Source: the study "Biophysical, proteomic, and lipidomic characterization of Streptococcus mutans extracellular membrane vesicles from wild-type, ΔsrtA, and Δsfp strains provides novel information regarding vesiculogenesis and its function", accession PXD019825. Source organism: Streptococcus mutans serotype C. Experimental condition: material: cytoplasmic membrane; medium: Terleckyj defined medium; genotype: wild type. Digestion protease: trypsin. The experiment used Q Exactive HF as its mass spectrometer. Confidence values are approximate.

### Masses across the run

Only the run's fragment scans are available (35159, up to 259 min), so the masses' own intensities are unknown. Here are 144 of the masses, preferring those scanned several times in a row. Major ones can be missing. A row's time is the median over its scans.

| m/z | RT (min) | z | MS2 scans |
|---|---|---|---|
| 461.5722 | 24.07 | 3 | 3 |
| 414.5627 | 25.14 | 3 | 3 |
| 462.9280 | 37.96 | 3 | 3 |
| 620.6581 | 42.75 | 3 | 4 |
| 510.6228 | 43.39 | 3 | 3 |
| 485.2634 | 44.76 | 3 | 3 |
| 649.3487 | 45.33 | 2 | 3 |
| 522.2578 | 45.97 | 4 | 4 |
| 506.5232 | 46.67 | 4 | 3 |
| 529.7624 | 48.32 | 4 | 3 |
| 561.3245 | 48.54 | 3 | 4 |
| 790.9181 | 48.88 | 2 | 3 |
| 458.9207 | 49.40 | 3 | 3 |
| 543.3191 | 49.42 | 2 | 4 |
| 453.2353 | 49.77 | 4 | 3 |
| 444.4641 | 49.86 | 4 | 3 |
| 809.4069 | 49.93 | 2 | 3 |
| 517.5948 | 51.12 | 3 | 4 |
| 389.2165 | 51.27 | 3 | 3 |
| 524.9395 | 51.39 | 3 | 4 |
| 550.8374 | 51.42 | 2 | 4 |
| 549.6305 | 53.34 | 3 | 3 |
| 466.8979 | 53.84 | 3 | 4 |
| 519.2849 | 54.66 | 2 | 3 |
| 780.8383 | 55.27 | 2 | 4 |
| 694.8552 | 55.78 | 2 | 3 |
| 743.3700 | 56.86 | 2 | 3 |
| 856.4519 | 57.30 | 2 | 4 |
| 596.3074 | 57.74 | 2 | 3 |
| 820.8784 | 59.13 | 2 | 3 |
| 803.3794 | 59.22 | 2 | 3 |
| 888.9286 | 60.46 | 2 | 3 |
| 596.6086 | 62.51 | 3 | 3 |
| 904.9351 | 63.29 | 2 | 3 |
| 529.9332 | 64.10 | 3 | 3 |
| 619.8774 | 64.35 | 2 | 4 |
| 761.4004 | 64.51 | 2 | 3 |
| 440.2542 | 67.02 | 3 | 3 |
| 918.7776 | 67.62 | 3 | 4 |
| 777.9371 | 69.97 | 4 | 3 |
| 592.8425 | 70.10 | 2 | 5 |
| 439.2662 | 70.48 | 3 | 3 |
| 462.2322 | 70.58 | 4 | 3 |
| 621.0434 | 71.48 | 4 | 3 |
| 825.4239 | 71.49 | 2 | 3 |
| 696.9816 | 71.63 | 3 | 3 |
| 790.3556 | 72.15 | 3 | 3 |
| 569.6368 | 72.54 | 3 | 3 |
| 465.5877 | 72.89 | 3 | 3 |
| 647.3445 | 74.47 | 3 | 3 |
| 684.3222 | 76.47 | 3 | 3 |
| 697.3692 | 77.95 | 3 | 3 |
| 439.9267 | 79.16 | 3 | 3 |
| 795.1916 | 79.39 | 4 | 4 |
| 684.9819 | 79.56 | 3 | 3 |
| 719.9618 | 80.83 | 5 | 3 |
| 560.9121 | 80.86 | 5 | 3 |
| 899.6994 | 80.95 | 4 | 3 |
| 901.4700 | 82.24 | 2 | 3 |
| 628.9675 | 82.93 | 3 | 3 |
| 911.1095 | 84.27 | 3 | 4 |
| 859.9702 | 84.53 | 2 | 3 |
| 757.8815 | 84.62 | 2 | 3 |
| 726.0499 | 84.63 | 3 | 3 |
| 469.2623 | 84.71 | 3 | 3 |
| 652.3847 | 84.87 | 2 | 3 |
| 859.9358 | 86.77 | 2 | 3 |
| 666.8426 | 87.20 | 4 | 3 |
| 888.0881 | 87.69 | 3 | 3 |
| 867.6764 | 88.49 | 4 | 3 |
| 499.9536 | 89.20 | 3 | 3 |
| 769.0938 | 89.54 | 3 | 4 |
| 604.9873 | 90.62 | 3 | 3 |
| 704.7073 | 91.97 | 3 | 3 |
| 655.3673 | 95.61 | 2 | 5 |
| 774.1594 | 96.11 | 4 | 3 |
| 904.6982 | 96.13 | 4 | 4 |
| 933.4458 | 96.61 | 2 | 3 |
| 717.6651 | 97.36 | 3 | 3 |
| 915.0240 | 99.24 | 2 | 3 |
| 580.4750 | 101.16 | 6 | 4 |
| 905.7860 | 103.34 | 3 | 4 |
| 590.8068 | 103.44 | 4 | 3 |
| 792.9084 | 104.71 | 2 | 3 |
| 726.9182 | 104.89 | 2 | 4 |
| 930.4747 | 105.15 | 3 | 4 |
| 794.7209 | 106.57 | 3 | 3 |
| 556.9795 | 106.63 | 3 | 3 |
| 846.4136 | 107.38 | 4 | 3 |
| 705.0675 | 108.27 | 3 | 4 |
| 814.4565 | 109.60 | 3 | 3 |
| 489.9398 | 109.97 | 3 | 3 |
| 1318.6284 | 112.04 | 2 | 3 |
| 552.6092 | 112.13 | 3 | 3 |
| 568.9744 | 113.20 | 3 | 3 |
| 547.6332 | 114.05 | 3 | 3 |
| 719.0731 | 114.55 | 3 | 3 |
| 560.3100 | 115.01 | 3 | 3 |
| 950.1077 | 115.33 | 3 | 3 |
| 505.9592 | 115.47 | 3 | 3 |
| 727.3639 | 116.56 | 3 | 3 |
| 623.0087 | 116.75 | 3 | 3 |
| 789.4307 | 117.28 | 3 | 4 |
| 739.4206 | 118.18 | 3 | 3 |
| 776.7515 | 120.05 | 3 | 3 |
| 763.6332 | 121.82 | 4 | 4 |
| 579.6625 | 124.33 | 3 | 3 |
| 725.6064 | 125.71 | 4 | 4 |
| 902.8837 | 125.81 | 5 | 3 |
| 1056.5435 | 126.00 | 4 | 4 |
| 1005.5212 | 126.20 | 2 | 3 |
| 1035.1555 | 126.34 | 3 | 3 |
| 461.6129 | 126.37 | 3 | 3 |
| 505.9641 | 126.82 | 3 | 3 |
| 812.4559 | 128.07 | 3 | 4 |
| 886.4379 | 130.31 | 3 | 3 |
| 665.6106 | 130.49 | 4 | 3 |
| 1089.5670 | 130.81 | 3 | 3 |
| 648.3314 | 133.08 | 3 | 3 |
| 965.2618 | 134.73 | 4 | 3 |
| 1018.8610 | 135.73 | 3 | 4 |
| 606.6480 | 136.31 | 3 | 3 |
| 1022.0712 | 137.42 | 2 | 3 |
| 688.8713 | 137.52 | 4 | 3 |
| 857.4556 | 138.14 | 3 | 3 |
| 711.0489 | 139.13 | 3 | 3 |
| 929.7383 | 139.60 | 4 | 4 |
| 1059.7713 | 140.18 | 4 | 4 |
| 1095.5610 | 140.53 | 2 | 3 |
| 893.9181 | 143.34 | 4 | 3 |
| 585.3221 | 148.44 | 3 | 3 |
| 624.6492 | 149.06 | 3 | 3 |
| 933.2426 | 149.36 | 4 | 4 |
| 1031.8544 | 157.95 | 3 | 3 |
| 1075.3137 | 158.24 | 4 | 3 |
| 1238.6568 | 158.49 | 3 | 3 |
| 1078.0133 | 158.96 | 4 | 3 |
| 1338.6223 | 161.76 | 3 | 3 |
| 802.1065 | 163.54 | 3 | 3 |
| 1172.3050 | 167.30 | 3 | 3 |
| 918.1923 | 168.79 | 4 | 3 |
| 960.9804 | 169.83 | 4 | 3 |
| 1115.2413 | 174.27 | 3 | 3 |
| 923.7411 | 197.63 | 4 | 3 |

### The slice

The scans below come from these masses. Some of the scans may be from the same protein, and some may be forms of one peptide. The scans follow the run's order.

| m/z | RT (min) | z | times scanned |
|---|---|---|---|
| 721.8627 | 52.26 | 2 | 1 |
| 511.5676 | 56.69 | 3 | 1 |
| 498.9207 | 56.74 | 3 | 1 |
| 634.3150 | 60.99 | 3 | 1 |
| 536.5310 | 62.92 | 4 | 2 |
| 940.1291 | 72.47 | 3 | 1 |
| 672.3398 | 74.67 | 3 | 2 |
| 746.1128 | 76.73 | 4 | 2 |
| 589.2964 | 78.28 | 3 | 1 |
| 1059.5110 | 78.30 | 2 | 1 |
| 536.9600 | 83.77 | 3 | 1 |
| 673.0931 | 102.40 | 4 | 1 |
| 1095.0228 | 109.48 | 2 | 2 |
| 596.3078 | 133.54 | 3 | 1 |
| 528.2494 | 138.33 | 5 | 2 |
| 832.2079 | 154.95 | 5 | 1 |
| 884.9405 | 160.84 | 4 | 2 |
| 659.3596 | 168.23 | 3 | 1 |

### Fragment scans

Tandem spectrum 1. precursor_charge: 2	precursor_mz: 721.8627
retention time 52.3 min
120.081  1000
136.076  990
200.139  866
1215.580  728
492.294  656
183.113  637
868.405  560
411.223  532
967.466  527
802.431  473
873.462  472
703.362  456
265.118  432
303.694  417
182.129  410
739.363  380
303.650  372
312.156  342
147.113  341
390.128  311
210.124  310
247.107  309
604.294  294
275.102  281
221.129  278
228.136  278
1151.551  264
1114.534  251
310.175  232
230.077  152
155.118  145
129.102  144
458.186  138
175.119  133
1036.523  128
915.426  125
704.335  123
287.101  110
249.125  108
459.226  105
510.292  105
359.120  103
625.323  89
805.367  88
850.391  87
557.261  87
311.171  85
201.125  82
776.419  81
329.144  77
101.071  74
Candidate: QVTFVENDVTYK (prob. 99%)
From: Bifunctional ligase/repressor BirA (birA, Q8DT18)
Annotated peaks:
120.081,F immonium
136.076,Y immonium
200.139,a2
1215.580,y10
183.113,int VT-H2O
868.405,y7
411.223,y3
967.466,y8
265.118,int TY
739.363,y6
312.156,b3-NH3
147.113,y1
210.124,b2-H2O
247.107,int TY-H2O
221.129,int TF-CO
228.136,b2
1114.534,y9
310.175,y2
230.077,int ND
129.102,y1-H2O
458.186,int VEND
915.426,b8-H2O
249.125,int TF
459.226,b4-NH3
510.292,y4
359.120,int END
625.323,y5
850.391,y7-H2O
311.171,b3-H2O
201.125,int VT
329.144,int NDV
101.071,a1
Probably co-isolated: EYDYAVVNDEVK/2 at m/z 722.34, with y5 604.294, y6 703.362, y7 802.431, y8 873.462, y9 1036.523, y10 1151.551

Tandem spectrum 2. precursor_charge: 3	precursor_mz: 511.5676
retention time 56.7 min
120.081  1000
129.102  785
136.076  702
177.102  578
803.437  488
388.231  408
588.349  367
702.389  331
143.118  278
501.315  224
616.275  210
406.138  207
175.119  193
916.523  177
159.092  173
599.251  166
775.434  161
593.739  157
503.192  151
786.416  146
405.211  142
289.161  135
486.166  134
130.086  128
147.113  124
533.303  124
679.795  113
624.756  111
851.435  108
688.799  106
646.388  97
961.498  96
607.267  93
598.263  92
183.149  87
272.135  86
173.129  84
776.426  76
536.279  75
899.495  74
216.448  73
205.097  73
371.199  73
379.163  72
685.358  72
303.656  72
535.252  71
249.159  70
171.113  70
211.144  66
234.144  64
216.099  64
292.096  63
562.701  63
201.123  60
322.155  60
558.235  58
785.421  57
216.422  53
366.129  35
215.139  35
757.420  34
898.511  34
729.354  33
Candidate: GVYLNEDGSVNLSK with a calcium ion in place of two protons (+37.947 Da); the site is not settled (prob. 35%); or other (prob. 65%)
From: Formate acetyltransferase (pfl, Q59934), if the peptide is right
Annotated peaks:
129.102,a2
136.076,Y immonium
130.086,y1-NH3
147.113,y1
679.795,y12-H2O++
688.799,y12++
607.267,y11++
598.263,y11-H2O++
234.144,y2

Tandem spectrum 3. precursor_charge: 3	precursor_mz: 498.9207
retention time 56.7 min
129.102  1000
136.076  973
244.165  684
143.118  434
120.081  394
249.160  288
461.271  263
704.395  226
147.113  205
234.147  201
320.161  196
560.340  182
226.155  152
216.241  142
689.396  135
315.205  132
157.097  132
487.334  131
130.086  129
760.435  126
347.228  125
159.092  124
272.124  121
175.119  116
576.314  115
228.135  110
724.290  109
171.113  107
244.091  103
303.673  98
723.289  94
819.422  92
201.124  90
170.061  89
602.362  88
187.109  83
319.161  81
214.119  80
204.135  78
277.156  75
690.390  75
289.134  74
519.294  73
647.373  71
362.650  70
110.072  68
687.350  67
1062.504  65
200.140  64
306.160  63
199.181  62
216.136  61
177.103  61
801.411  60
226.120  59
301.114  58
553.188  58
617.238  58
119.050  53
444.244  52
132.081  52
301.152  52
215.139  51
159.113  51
Candidate: GVYLNEDGSVNLSK (prob. 99%)
From: Formate acetyltransferase (pfl, Q59934)
Annotated peaks:
129.102,a2
136.076,Y immonium
249.160,int YL-CO
461.271,y4
704.395,y7
147.113,y1
234.147,y2
320.161,b3
560.340,y5
157.097,b2
130.086,y1-NH3
347.228,y3
228.135,int LN
244.091,int NE
819.422,y8
201.124,int LS
187.109,int SV
214.119,int VN
277.156,int YL
647.373,y6
1062.504,y10
200.140,int LN-CO
216.136,y2-H2O
801.411,y8-H2O
444.244,y4-NH3
301.152,int SVN
159.113,int SV-CO

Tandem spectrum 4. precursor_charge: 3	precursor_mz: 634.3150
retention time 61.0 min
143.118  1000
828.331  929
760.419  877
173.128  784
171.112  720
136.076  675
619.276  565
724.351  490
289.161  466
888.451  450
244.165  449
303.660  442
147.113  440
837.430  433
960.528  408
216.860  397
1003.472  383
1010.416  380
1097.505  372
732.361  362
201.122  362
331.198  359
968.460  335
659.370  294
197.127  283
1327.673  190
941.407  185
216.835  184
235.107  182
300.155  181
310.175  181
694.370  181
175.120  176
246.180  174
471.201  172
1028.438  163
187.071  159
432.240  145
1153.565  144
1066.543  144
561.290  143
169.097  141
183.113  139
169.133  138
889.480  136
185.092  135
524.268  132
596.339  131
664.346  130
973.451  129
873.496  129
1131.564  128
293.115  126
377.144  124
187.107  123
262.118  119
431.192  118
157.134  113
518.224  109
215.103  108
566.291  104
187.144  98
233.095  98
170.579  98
Candidate: DFAHANDGISLTTQVSPK (prob. 99%)
From: Formate acetyltransferase (pfl, Q59934)
Annotated peaks:
828.331,b8
760.419,y7
244.165,y2
147.113,y1
960.528,y9
1010.416,b10-H2O
331.198,y3
659.370,y6
941.407,b9
235.107,a2
471.201,b4
1028.438,b10
873.496,y8

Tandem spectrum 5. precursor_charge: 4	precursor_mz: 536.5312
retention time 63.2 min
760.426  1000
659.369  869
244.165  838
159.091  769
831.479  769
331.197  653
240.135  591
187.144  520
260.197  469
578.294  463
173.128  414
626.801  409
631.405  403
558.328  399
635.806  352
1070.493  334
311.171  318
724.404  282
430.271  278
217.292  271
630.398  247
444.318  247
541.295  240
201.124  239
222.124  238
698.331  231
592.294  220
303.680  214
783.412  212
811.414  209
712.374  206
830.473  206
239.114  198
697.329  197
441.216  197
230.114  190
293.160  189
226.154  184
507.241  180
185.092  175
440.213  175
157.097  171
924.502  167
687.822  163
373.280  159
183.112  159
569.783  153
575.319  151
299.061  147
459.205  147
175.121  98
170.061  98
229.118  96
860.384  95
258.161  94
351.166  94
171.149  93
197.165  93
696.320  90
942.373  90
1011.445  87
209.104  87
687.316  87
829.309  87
Relative to scan 4, this peptide measures about 242.17 Da heavier. Shared peaks include that scan's y2, y3, y6 and y7. Shifted by that mass: that scan's b8 to 1070.493 (b10 here).
Candidate: KLDFAHAN(deam)DGISLTTQVSPK (prob. 95%)
From: Formate acetyltransferase (pfl, Q59934)
Annotated peaks:
760.426,y7
659.369,y6
244.165,y2
331.197,y3
626.801,b12-H2O++
558.328,y5
635.806,b12++
1070.493,b10
430.271,y4
541.295,y5-NH3
592.294,b11++
783.412,b7
811.414,y16-H2O++
712.374,b6
441.216,b8-NH3++
226.154,y2-H2O
507.241,b9++
157.097,y3-H2O++
575.319,b5

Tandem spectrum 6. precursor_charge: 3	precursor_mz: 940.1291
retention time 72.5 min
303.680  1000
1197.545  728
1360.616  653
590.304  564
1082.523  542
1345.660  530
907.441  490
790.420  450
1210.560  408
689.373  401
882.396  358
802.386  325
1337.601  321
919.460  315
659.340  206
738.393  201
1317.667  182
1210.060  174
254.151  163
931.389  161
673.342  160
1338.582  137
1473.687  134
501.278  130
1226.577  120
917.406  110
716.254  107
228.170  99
Candidate: ATVKPIRDEDGYIYDYETVGNFPR (prob. 90%)
From: Formate acetyltransferase (pfl, Q59934)
Annotated peaks:
1197.545,y10
1360.616,y11
590.304,y5
1082.523,y9
1345.660,b12
790.420,y7
1210.560,y20++ isotope
689.373,y6
919.460,y8
1210.060,y20++
254.151,b3-H2O
673.342,b12++
1473.687,y12
228.170,int VK

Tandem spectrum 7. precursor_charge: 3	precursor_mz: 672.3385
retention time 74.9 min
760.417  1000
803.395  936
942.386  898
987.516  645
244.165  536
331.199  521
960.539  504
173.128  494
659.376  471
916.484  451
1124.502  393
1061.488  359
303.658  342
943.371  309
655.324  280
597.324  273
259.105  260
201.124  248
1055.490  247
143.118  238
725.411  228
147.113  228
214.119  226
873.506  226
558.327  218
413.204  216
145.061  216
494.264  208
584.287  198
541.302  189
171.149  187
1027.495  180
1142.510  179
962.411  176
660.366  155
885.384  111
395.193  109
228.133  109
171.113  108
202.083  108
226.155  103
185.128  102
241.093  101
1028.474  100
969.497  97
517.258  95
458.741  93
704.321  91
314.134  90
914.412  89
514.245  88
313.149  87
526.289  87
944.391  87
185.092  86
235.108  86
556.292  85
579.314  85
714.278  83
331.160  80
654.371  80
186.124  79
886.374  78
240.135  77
Against scan 5, this peptide measures about 128.10 Da lighter. The peaks in common include that scan's y2, y3, y5, y6 and y7. Shifted by that mass: that scan's b7 to 655.324 (b6 here), b10 to 942.386 (b9 here).
Candidate: LDFAHAN(deam)DGISLTTQVSPK (prob. 95%)
From: Formate acetyltransferase (pfl, Q59934)
Annotated peaks:
760.417,y7
942.386,b9
244.165,y2
331.199,y3
960.539,y9
659.376,y6
1124.502,b11-H2O
655.324,b6
201.124,a2
1055.490,b10
143.118,int GI-CO
147.113,y1
873.506,y8
558.327,y5
584.287,b5
541.302,y5-NH3
1142.510,b11
885.384,b8
228.133,int QV
171.113,int GI
226.155,y2-H2O
313.149,int TTQ-H2O
185.092,int SP
556.292,a5
331.160,int TTQ

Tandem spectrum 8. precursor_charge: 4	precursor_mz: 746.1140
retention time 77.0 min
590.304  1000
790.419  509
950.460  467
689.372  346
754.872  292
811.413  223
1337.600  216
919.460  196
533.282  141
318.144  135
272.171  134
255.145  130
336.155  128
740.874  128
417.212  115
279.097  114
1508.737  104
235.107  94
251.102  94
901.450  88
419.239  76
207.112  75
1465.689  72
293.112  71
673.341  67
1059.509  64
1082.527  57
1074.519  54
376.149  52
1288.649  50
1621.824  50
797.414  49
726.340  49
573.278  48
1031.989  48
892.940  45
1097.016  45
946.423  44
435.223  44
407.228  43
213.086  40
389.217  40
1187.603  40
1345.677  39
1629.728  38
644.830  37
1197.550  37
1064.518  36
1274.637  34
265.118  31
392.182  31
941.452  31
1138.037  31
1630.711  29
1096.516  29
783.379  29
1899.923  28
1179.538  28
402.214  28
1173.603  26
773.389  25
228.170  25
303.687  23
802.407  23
Against scan 6, this peptide measures about 163.06 Da heavier. The peaks in common include that scan's y5, y6, y7, y8, y9 and y10. Moved by the same mass, divided by the ion's charge: scan 6's b12 to 1508.737 (b13 here), b12++ to 754.872 (b13++ here).
Candidate: YATVKPIRDEDGYIYDYETVGNFPR (prob. 99%)
From: Formate acetyltransferase (pfl, Q59934)
Annotated peaks:
590.304,y5
790.419,y7
950.460,b16++
689.372,y6
754.872,b13++
811.413,b14++
919.460,y8
533.282,y4
318.144,b3-H2O
272.171,y2
255.145,y2-NH3
336.155,b3
417.212,b4-H2O
279.097,int YD
1508.737,b13
235.107,b2
251.102,int YD-CO
901.450,y8-H2O
419.239,y3
207.112,a2
293.112,int YE
673.341,b12++
1082.527,y9
1288.649,b11
1621.824,b14
726.340,int PIRDED
573.278,y5-NH3
1031.989,b17++
892.940,b15++
1097.016,b18++ isotope
435.223,b4
407.228,a4
1345.677,b12
644.830,b11++
1197.550,y10
1064.518,y9-H2O
265.118,int YE-CO
392.182,int IYD
941.452,b16-H2O++
1138.037,b19-H2O++
1096.516,b18++
1899.923,b16
1179.538,y10-H2O
402.214,y3-NH3
773.389,y7-NH3
228.170,int VK
802.407,b14-H2O++

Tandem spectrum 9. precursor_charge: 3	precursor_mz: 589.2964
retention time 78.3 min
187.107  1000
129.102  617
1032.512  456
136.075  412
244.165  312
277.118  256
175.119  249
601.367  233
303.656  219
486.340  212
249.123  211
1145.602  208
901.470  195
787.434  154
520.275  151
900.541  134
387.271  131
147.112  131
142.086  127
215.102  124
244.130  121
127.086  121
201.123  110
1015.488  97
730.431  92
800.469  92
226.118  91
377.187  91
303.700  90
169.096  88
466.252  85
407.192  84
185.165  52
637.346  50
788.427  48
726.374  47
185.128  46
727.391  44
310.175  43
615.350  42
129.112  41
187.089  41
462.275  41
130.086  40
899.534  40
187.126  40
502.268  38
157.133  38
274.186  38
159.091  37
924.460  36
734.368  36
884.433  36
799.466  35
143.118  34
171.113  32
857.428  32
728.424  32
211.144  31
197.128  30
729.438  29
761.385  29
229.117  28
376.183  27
Candidate: DVYDKIMNGEDVIVR (prob. 99%)
From: Formate acetyltransferase (pfl, Q59934)
Annotated peaks:
187.107,a2
1032.512,y9
136.075,Y immonium
175.119,y1
601.367,y5
486.340,y4
1145.602,y10
901.470,y8
787.434,y7
520.275,int YDKI
387.271,y3
215.102,b2
244.130,int DK
1015.488,y9-NH3
407.192,int YDK
637.346,y11++
129.112,R immonium
274.186,y2
734.368,b6

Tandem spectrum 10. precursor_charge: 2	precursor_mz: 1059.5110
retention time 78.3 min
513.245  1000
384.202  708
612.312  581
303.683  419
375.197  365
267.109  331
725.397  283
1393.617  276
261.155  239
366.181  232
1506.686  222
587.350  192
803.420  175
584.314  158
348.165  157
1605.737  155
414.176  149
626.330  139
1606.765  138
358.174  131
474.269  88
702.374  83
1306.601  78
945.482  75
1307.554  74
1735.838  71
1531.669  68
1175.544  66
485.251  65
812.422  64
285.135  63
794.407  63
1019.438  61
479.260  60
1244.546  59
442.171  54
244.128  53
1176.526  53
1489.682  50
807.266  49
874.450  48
Candidate: VFHEVLSMDDAATDLVNNK (prob. 99%)
From: Formate acetyltransferase (pfl, Q59934)
Annotated peaks:
513.245,b4
384.202,b3
612.312,b5
375.197,y3
267.109,int HE
725.397,b6
1393.617,y13
261.155,y2
1506.686,y14
587.350,y5
803.420,y7
584.314,a5
414.176,int FHE
358.174,y3-NH3
474.269,y4
702.374,y6
1306.601,y12
945.482,y9
1531.669,b14
1175.544,y11
485.251,a4
812.422,b7
285.135,int FH
794.407,b7-H2O
479.260,int HEVL
1244.546,b11
244.128,y2-NH3
1489.682,y14-NH3
874.450,y8

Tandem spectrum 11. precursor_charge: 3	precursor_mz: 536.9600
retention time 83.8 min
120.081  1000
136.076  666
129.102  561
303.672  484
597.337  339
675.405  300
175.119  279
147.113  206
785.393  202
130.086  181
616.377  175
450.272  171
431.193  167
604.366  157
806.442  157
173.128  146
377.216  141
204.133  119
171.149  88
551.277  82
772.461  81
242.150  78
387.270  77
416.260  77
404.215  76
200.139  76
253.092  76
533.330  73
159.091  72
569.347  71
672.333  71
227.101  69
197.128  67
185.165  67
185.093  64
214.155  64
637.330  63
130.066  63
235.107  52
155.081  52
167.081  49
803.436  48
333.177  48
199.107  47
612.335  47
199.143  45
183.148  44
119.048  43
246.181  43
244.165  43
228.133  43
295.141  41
Candidate: QLPSYTLMAATSVVK (prob. 99%)
From: Bifunctional ligase/repressor BirA (birA, Q8DT18)
Annotated peaks:
136.076,Y immonium
129.102,y1-H2O
675.405,y7
147.113,y1
130.086,y1-NH3
604.366,y6
806.442,y8
173.128,y3++
242.150,b2
533.330,y5
672.333,b6-H2O
214.155,a2
803.436,b7
246.181,y2

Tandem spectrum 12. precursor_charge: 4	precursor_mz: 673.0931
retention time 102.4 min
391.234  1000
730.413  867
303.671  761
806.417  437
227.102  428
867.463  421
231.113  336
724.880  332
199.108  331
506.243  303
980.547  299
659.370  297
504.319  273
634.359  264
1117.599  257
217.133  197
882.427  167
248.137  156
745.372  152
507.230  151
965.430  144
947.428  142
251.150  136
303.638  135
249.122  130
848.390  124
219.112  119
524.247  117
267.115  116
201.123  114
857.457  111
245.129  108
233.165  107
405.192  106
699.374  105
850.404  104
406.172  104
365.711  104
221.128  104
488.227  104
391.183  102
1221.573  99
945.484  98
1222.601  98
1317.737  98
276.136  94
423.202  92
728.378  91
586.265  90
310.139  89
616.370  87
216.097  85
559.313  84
Candidate: QFFTPETGGIYMSIHLHPELPFK (prob. 99%)
From: Bifunctional ligase/repressor BirA (birA, Q8DT18)
Annotated peaks:
391.234,y3
730.413,y6
806.417,y13++
227.102,int PE
867.463,y7
231.113,int FT-H2O
724.880,y12++
199.108,int TP
506.243,b4-H2O
980.547,y8
659.370,y11++
504.319,y4
1117.599,y9
217.133,int PF-CO
248.137,a2
507.230,b4-NH3
965.430,b9
947.428,b9-H2O
251.150,int IH
249.122,int FT
524.247,b4
201.123,int SI
245.129,int PF
405.192,b3-H2O
406.172,b3-NH3
365.711,y6++
221.128,int FT-CO
1317.737,y11
276.136,b2
423.202,b3
216.097,int TGG
559.313,y9++

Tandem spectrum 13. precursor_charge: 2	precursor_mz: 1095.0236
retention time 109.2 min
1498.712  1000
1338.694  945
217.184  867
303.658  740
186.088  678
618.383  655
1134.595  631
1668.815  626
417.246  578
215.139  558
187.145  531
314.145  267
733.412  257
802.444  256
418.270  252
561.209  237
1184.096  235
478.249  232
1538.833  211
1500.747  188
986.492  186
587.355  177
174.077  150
Candidate: ANMGFGIC(cam)GFSNTVDSLSAIK (prob. 90%)
From: Formate acetyltransferase (pfl, Q59934)
Annotated peaks:
1498.712,y14
1338.694,y13
186.088,b2
618.383,y6
1134.595,y11
1668.815,y16
733.412,y7
418.270,y4
561.209,b6-NH3

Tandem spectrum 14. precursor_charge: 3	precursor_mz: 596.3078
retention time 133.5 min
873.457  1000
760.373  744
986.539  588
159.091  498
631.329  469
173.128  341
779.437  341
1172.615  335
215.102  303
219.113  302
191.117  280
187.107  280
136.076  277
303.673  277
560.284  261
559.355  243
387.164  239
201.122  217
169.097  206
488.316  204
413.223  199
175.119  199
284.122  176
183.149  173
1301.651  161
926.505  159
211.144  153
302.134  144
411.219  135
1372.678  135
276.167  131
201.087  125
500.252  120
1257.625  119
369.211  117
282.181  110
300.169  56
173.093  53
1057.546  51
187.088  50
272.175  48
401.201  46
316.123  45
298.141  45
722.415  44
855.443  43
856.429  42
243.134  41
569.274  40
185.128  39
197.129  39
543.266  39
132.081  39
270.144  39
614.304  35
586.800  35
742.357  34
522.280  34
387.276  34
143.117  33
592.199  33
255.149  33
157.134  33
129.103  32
Candidate: VDSIAEWLLEAFHTR (prob. 99%)
From: Formate acetyltransferase (pfl, Q59934)
Annotated peaks:
873.457,y7
760.373,y6
986.539,y8
159.091,W immonium
631.329,y5
173.128,int SI-CO
1172.615,y9
215.102,b2
219.113,int AF
191.117,int AF-CO
187.107,a2
560.284,y4
387.164,int AEW
201.122,int SI
413.223,y3
175.119,y1
284.122,b3-H2O
1301.651,y10
302.134,b3
1372.678,y11
276.167,y2
201.087,int AE
500.252,int IAEW
300.169,int WL
173.093,int AE-CO
272.175,int WL-CO
401.201,int SIAE
855.443,y7-H2O
856.429,y7-NH3
243.134,int LE
185.128,int IA
543.266,y4-NH3
614.304,y5-NH3
742.357,y6-H2O
157.134,int IA-CO

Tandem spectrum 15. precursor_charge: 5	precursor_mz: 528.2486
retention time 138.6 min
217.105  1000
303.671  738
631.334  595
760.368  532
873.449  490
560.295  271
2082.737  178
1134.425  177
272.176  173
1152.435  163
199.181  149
Against scan 14, this peptide measures about 850.31 Da heavier. Shared peaks include that scan's y4, y5, y6 and y7. Shifted by that mass: that scan's b3 to 1152.435 (b10 here).
Candidate: YGEDDDRVDSIAEWLLEAFHTR (prob. 60%); or other (prob. 40%)
From: Formate acetyltransferase (pfl, Q59934), if the peptide is right
Annotated peaks:
631.334,y5
760.368,y6
873.449,y7
560.295,y4
1134.425,b10-H2O
1152.435,b10

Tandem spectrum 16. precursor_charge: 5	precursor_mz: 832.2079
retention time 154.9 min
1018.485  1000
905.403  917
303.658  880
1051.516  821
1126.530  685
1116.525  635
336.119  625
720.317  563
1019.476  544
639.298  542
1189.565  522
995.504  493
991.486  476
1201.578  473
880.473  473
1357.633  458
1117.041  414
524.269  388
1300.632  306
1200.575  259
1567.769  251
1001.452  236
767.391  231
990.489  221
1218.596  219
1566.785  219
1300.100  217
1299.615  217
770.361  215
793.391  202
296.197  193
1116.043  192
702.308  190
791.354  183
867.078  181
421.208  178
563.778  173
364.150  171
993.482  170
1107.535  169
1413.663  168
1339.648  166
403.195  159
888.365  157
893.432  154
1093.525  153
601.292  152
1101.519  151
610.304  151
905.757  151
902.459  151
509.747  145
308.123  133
Candidate: TFDEQVANLVTILDGYFEGGGQHVNLNVMDLKDVYDK (prob. 99%)
From: Formate acetyltransferase (pfl, Q59934)
Annotated peaks:
1018.485,b9
905.403,b8
1051.516,y19++
1126.530,y9
336.119,int DGY
720.317,b6
639.298,y5
1189.565,y21++
995.504,y8
1201.578,b11-NH3
880.473,y7
524.269,y4
1200.575,b11-H2O
1001.452,b9-NH3
767.391,y6
990.489,a9
1218.596,b11
1566.785,y13
1299.615,y23++
793.391,y21+++
1116.043,y20++
702.308,b6-H2O
791.354,b7
563.778,y9++
364.150,b3
1107.535,y20-NH3++
1413.663,y25++
1339.648,y11
888.365,b8-NH3
893.432,y15-NH3++

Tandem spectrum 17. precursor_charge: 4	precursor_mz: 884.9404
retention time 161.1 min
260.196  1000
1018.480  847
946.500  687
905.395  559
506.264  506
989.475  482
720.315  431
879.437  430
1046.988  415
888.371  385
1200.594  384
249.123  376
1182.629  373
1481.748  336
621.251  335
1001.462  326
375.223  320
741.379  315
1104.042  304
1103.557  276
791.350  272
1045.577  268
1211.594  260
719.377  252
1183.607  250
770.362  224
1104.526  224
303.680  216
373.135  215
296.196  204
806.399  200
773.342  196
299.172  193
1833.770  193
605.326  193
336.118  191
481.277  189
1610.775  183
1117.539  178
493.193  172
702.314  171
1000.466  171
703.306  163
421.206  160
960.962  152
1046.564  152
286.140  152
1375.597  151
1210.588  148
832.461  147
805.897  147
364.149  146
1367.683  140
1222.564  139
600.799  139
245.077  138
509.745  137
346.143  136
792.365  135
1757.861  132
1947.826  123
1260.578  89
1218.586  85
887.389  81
Relative to scan 16, this peptide measures about 620.27 Da lighter. Shared peaks include that scan's b3, b6, b7, b8, b9 and b11. Shifted by that mass, divided by the ion's charge: scan 16's y7 to 260.196 (y2 here), y9 to 506.264 (y4 here), y11 to 719.377 (y6 here), y13 to 946.500 (y8 here), y19++ to 741.379 (y14++ here).
Candidate: TFDEQVANLVTILDGYFEGGGQHVNLNVMDLK (prob. 99%)
From: Formate acetyltransferase (pfl, Q59934)
Annotated peaks:
260.196,y2
1018.480,b9
946.500,y8
905.395,b8
506.264,y4
989.475,y18++
720.315,b6
879.437,y16++
1046.988,y19++
888.371,b8-NH3
1200.594,b11-H2O
249.123,b2
1182.629,y10
1481.748,y14
621.251,b5
1001.462,b9-NH3
375.223,y3
741.379,y14++
791.350,b7
1045.577,y9
719.377,y6
373.135,int DEQ
806.399,y15++ isotope
773.342,b7-H2O
299.172,int QVA
605.326,y5
336.118,int DGY
1610.775,y15
1117.539,b10
493.193,b4
702.314,b6-H2O
1000.466,b9-H2O
960.962,y17++
286.140,int LDG
1210.588,y22++
832.461,y7
805.897,y15++
364.149,b3
245.077,int DE
346.143,b3-H2O
1757.861,y16
1218.586,b11
887.389,b8-H2O

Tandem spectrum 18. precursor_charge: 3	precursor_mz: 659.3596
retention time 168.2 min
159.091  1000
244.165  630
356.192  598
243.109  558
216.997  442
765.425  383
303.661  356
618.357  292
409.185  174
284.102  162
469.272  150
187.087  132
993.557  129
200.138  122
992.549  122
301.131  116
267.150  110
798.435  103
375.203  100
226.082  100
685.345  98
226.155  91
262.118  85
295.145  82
Candidate: NQLISEIWNIFFNIPK (prob. 99%)
From: Bifunctional ligase/repressor BirA (birA, Q8DT18)
Annotated peaks:
159.091,W immonium
244.165,y2
356.192,b3
243.109,b2
765.425,y6
618.357,y5
409.185,int FFN
469.272,b4
993.557,y8 isotope
992.549,y8
267.150,int FF-CO
798.435,b7
375.203,int NIF
226.082,b2-NH3
685.345,b6
226.155,y2-H2O
262.118,int FN
295.145,int FF

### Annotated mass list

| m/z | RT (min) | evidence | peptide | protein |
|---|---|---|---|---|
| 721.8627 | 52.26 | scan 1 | QVTFVENDVTYK | birA |
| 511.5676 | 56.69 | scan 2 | GVYLNEDGSVNLSK + a calcium ion in place of two protons (+37.947 Da) (site open) (only a guess) | pfl, if the peptide is right |
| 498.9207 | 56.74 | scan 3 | GVYLNEDGSVNLSK | pfl |
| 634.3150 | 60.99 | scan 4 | DFAHANDGISLTTQVSPK | pfl |
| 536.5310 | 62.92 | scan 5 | KLDFAHAN(deam)DGISLTTQVSPK | pfl |
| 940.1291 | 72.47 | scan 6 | ATVKPIRDEDGYIYDYETVGNFPR | pfl |
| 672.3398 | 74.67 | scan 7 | LDFAHAN(deam)DGISLTTQVSPK | pfl |
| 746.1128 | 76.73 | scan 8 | YATVKPIRDEDGYIYDYETVGNFPR | pfl |
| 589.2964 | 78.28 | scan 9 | DVYDKIMNGEDVIVR | pfl |
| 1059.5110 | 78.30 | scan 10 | VFHEVLSMDDAATDLVNNK | pfl |
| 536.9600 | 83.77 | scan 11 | QLPSYTLMAATSVVK | birA |
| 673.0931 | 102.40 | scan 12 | QFFTPETGGIYMSIHLHPELPFK | birA |
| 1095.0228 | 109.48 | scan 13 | ANMGFGIC(cam)GFSNTVDSLSAIK | pfl |
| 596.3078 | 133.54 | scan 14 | VDSIAEWLLEAFHTR | pfl |
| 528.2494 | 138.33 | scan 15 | YGEDDDRVDSIAEWLLEAFHTR (uncertain) | pfl, if the peptide is right |
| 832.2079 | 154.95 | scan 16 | TFDEQVANLVTILDGYFEGGGQHVNLNVMDLKDVYDK | pfl |
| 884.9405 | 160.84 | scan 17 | TFDEQVANLVTILDGYFEGGGQHVNLNVMDLK | pfl |
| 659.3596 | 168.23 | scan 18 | NQLISEIWNIFFNIPK | birA |

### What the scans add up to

- Scans 1, 11, 12 and 18: 4 peptides of Bifunctional ligase/repressor BirA (birA, Q8DT18). These scans cover residues 119-156, 234-249 and 266-277 of its 311 residues.
- Scans 3, 4, 5, 6, 7, 8, 9, 10, 13, 14, 16 and 17: 12 peptides of Formate acetyltransferase (pfl, Q59934). These scans cover residues 520-565, 573-587, 624-637, 664-683, 688-734 and 757-775 of its 775 residues. Scans 2 and 15 may belong here too.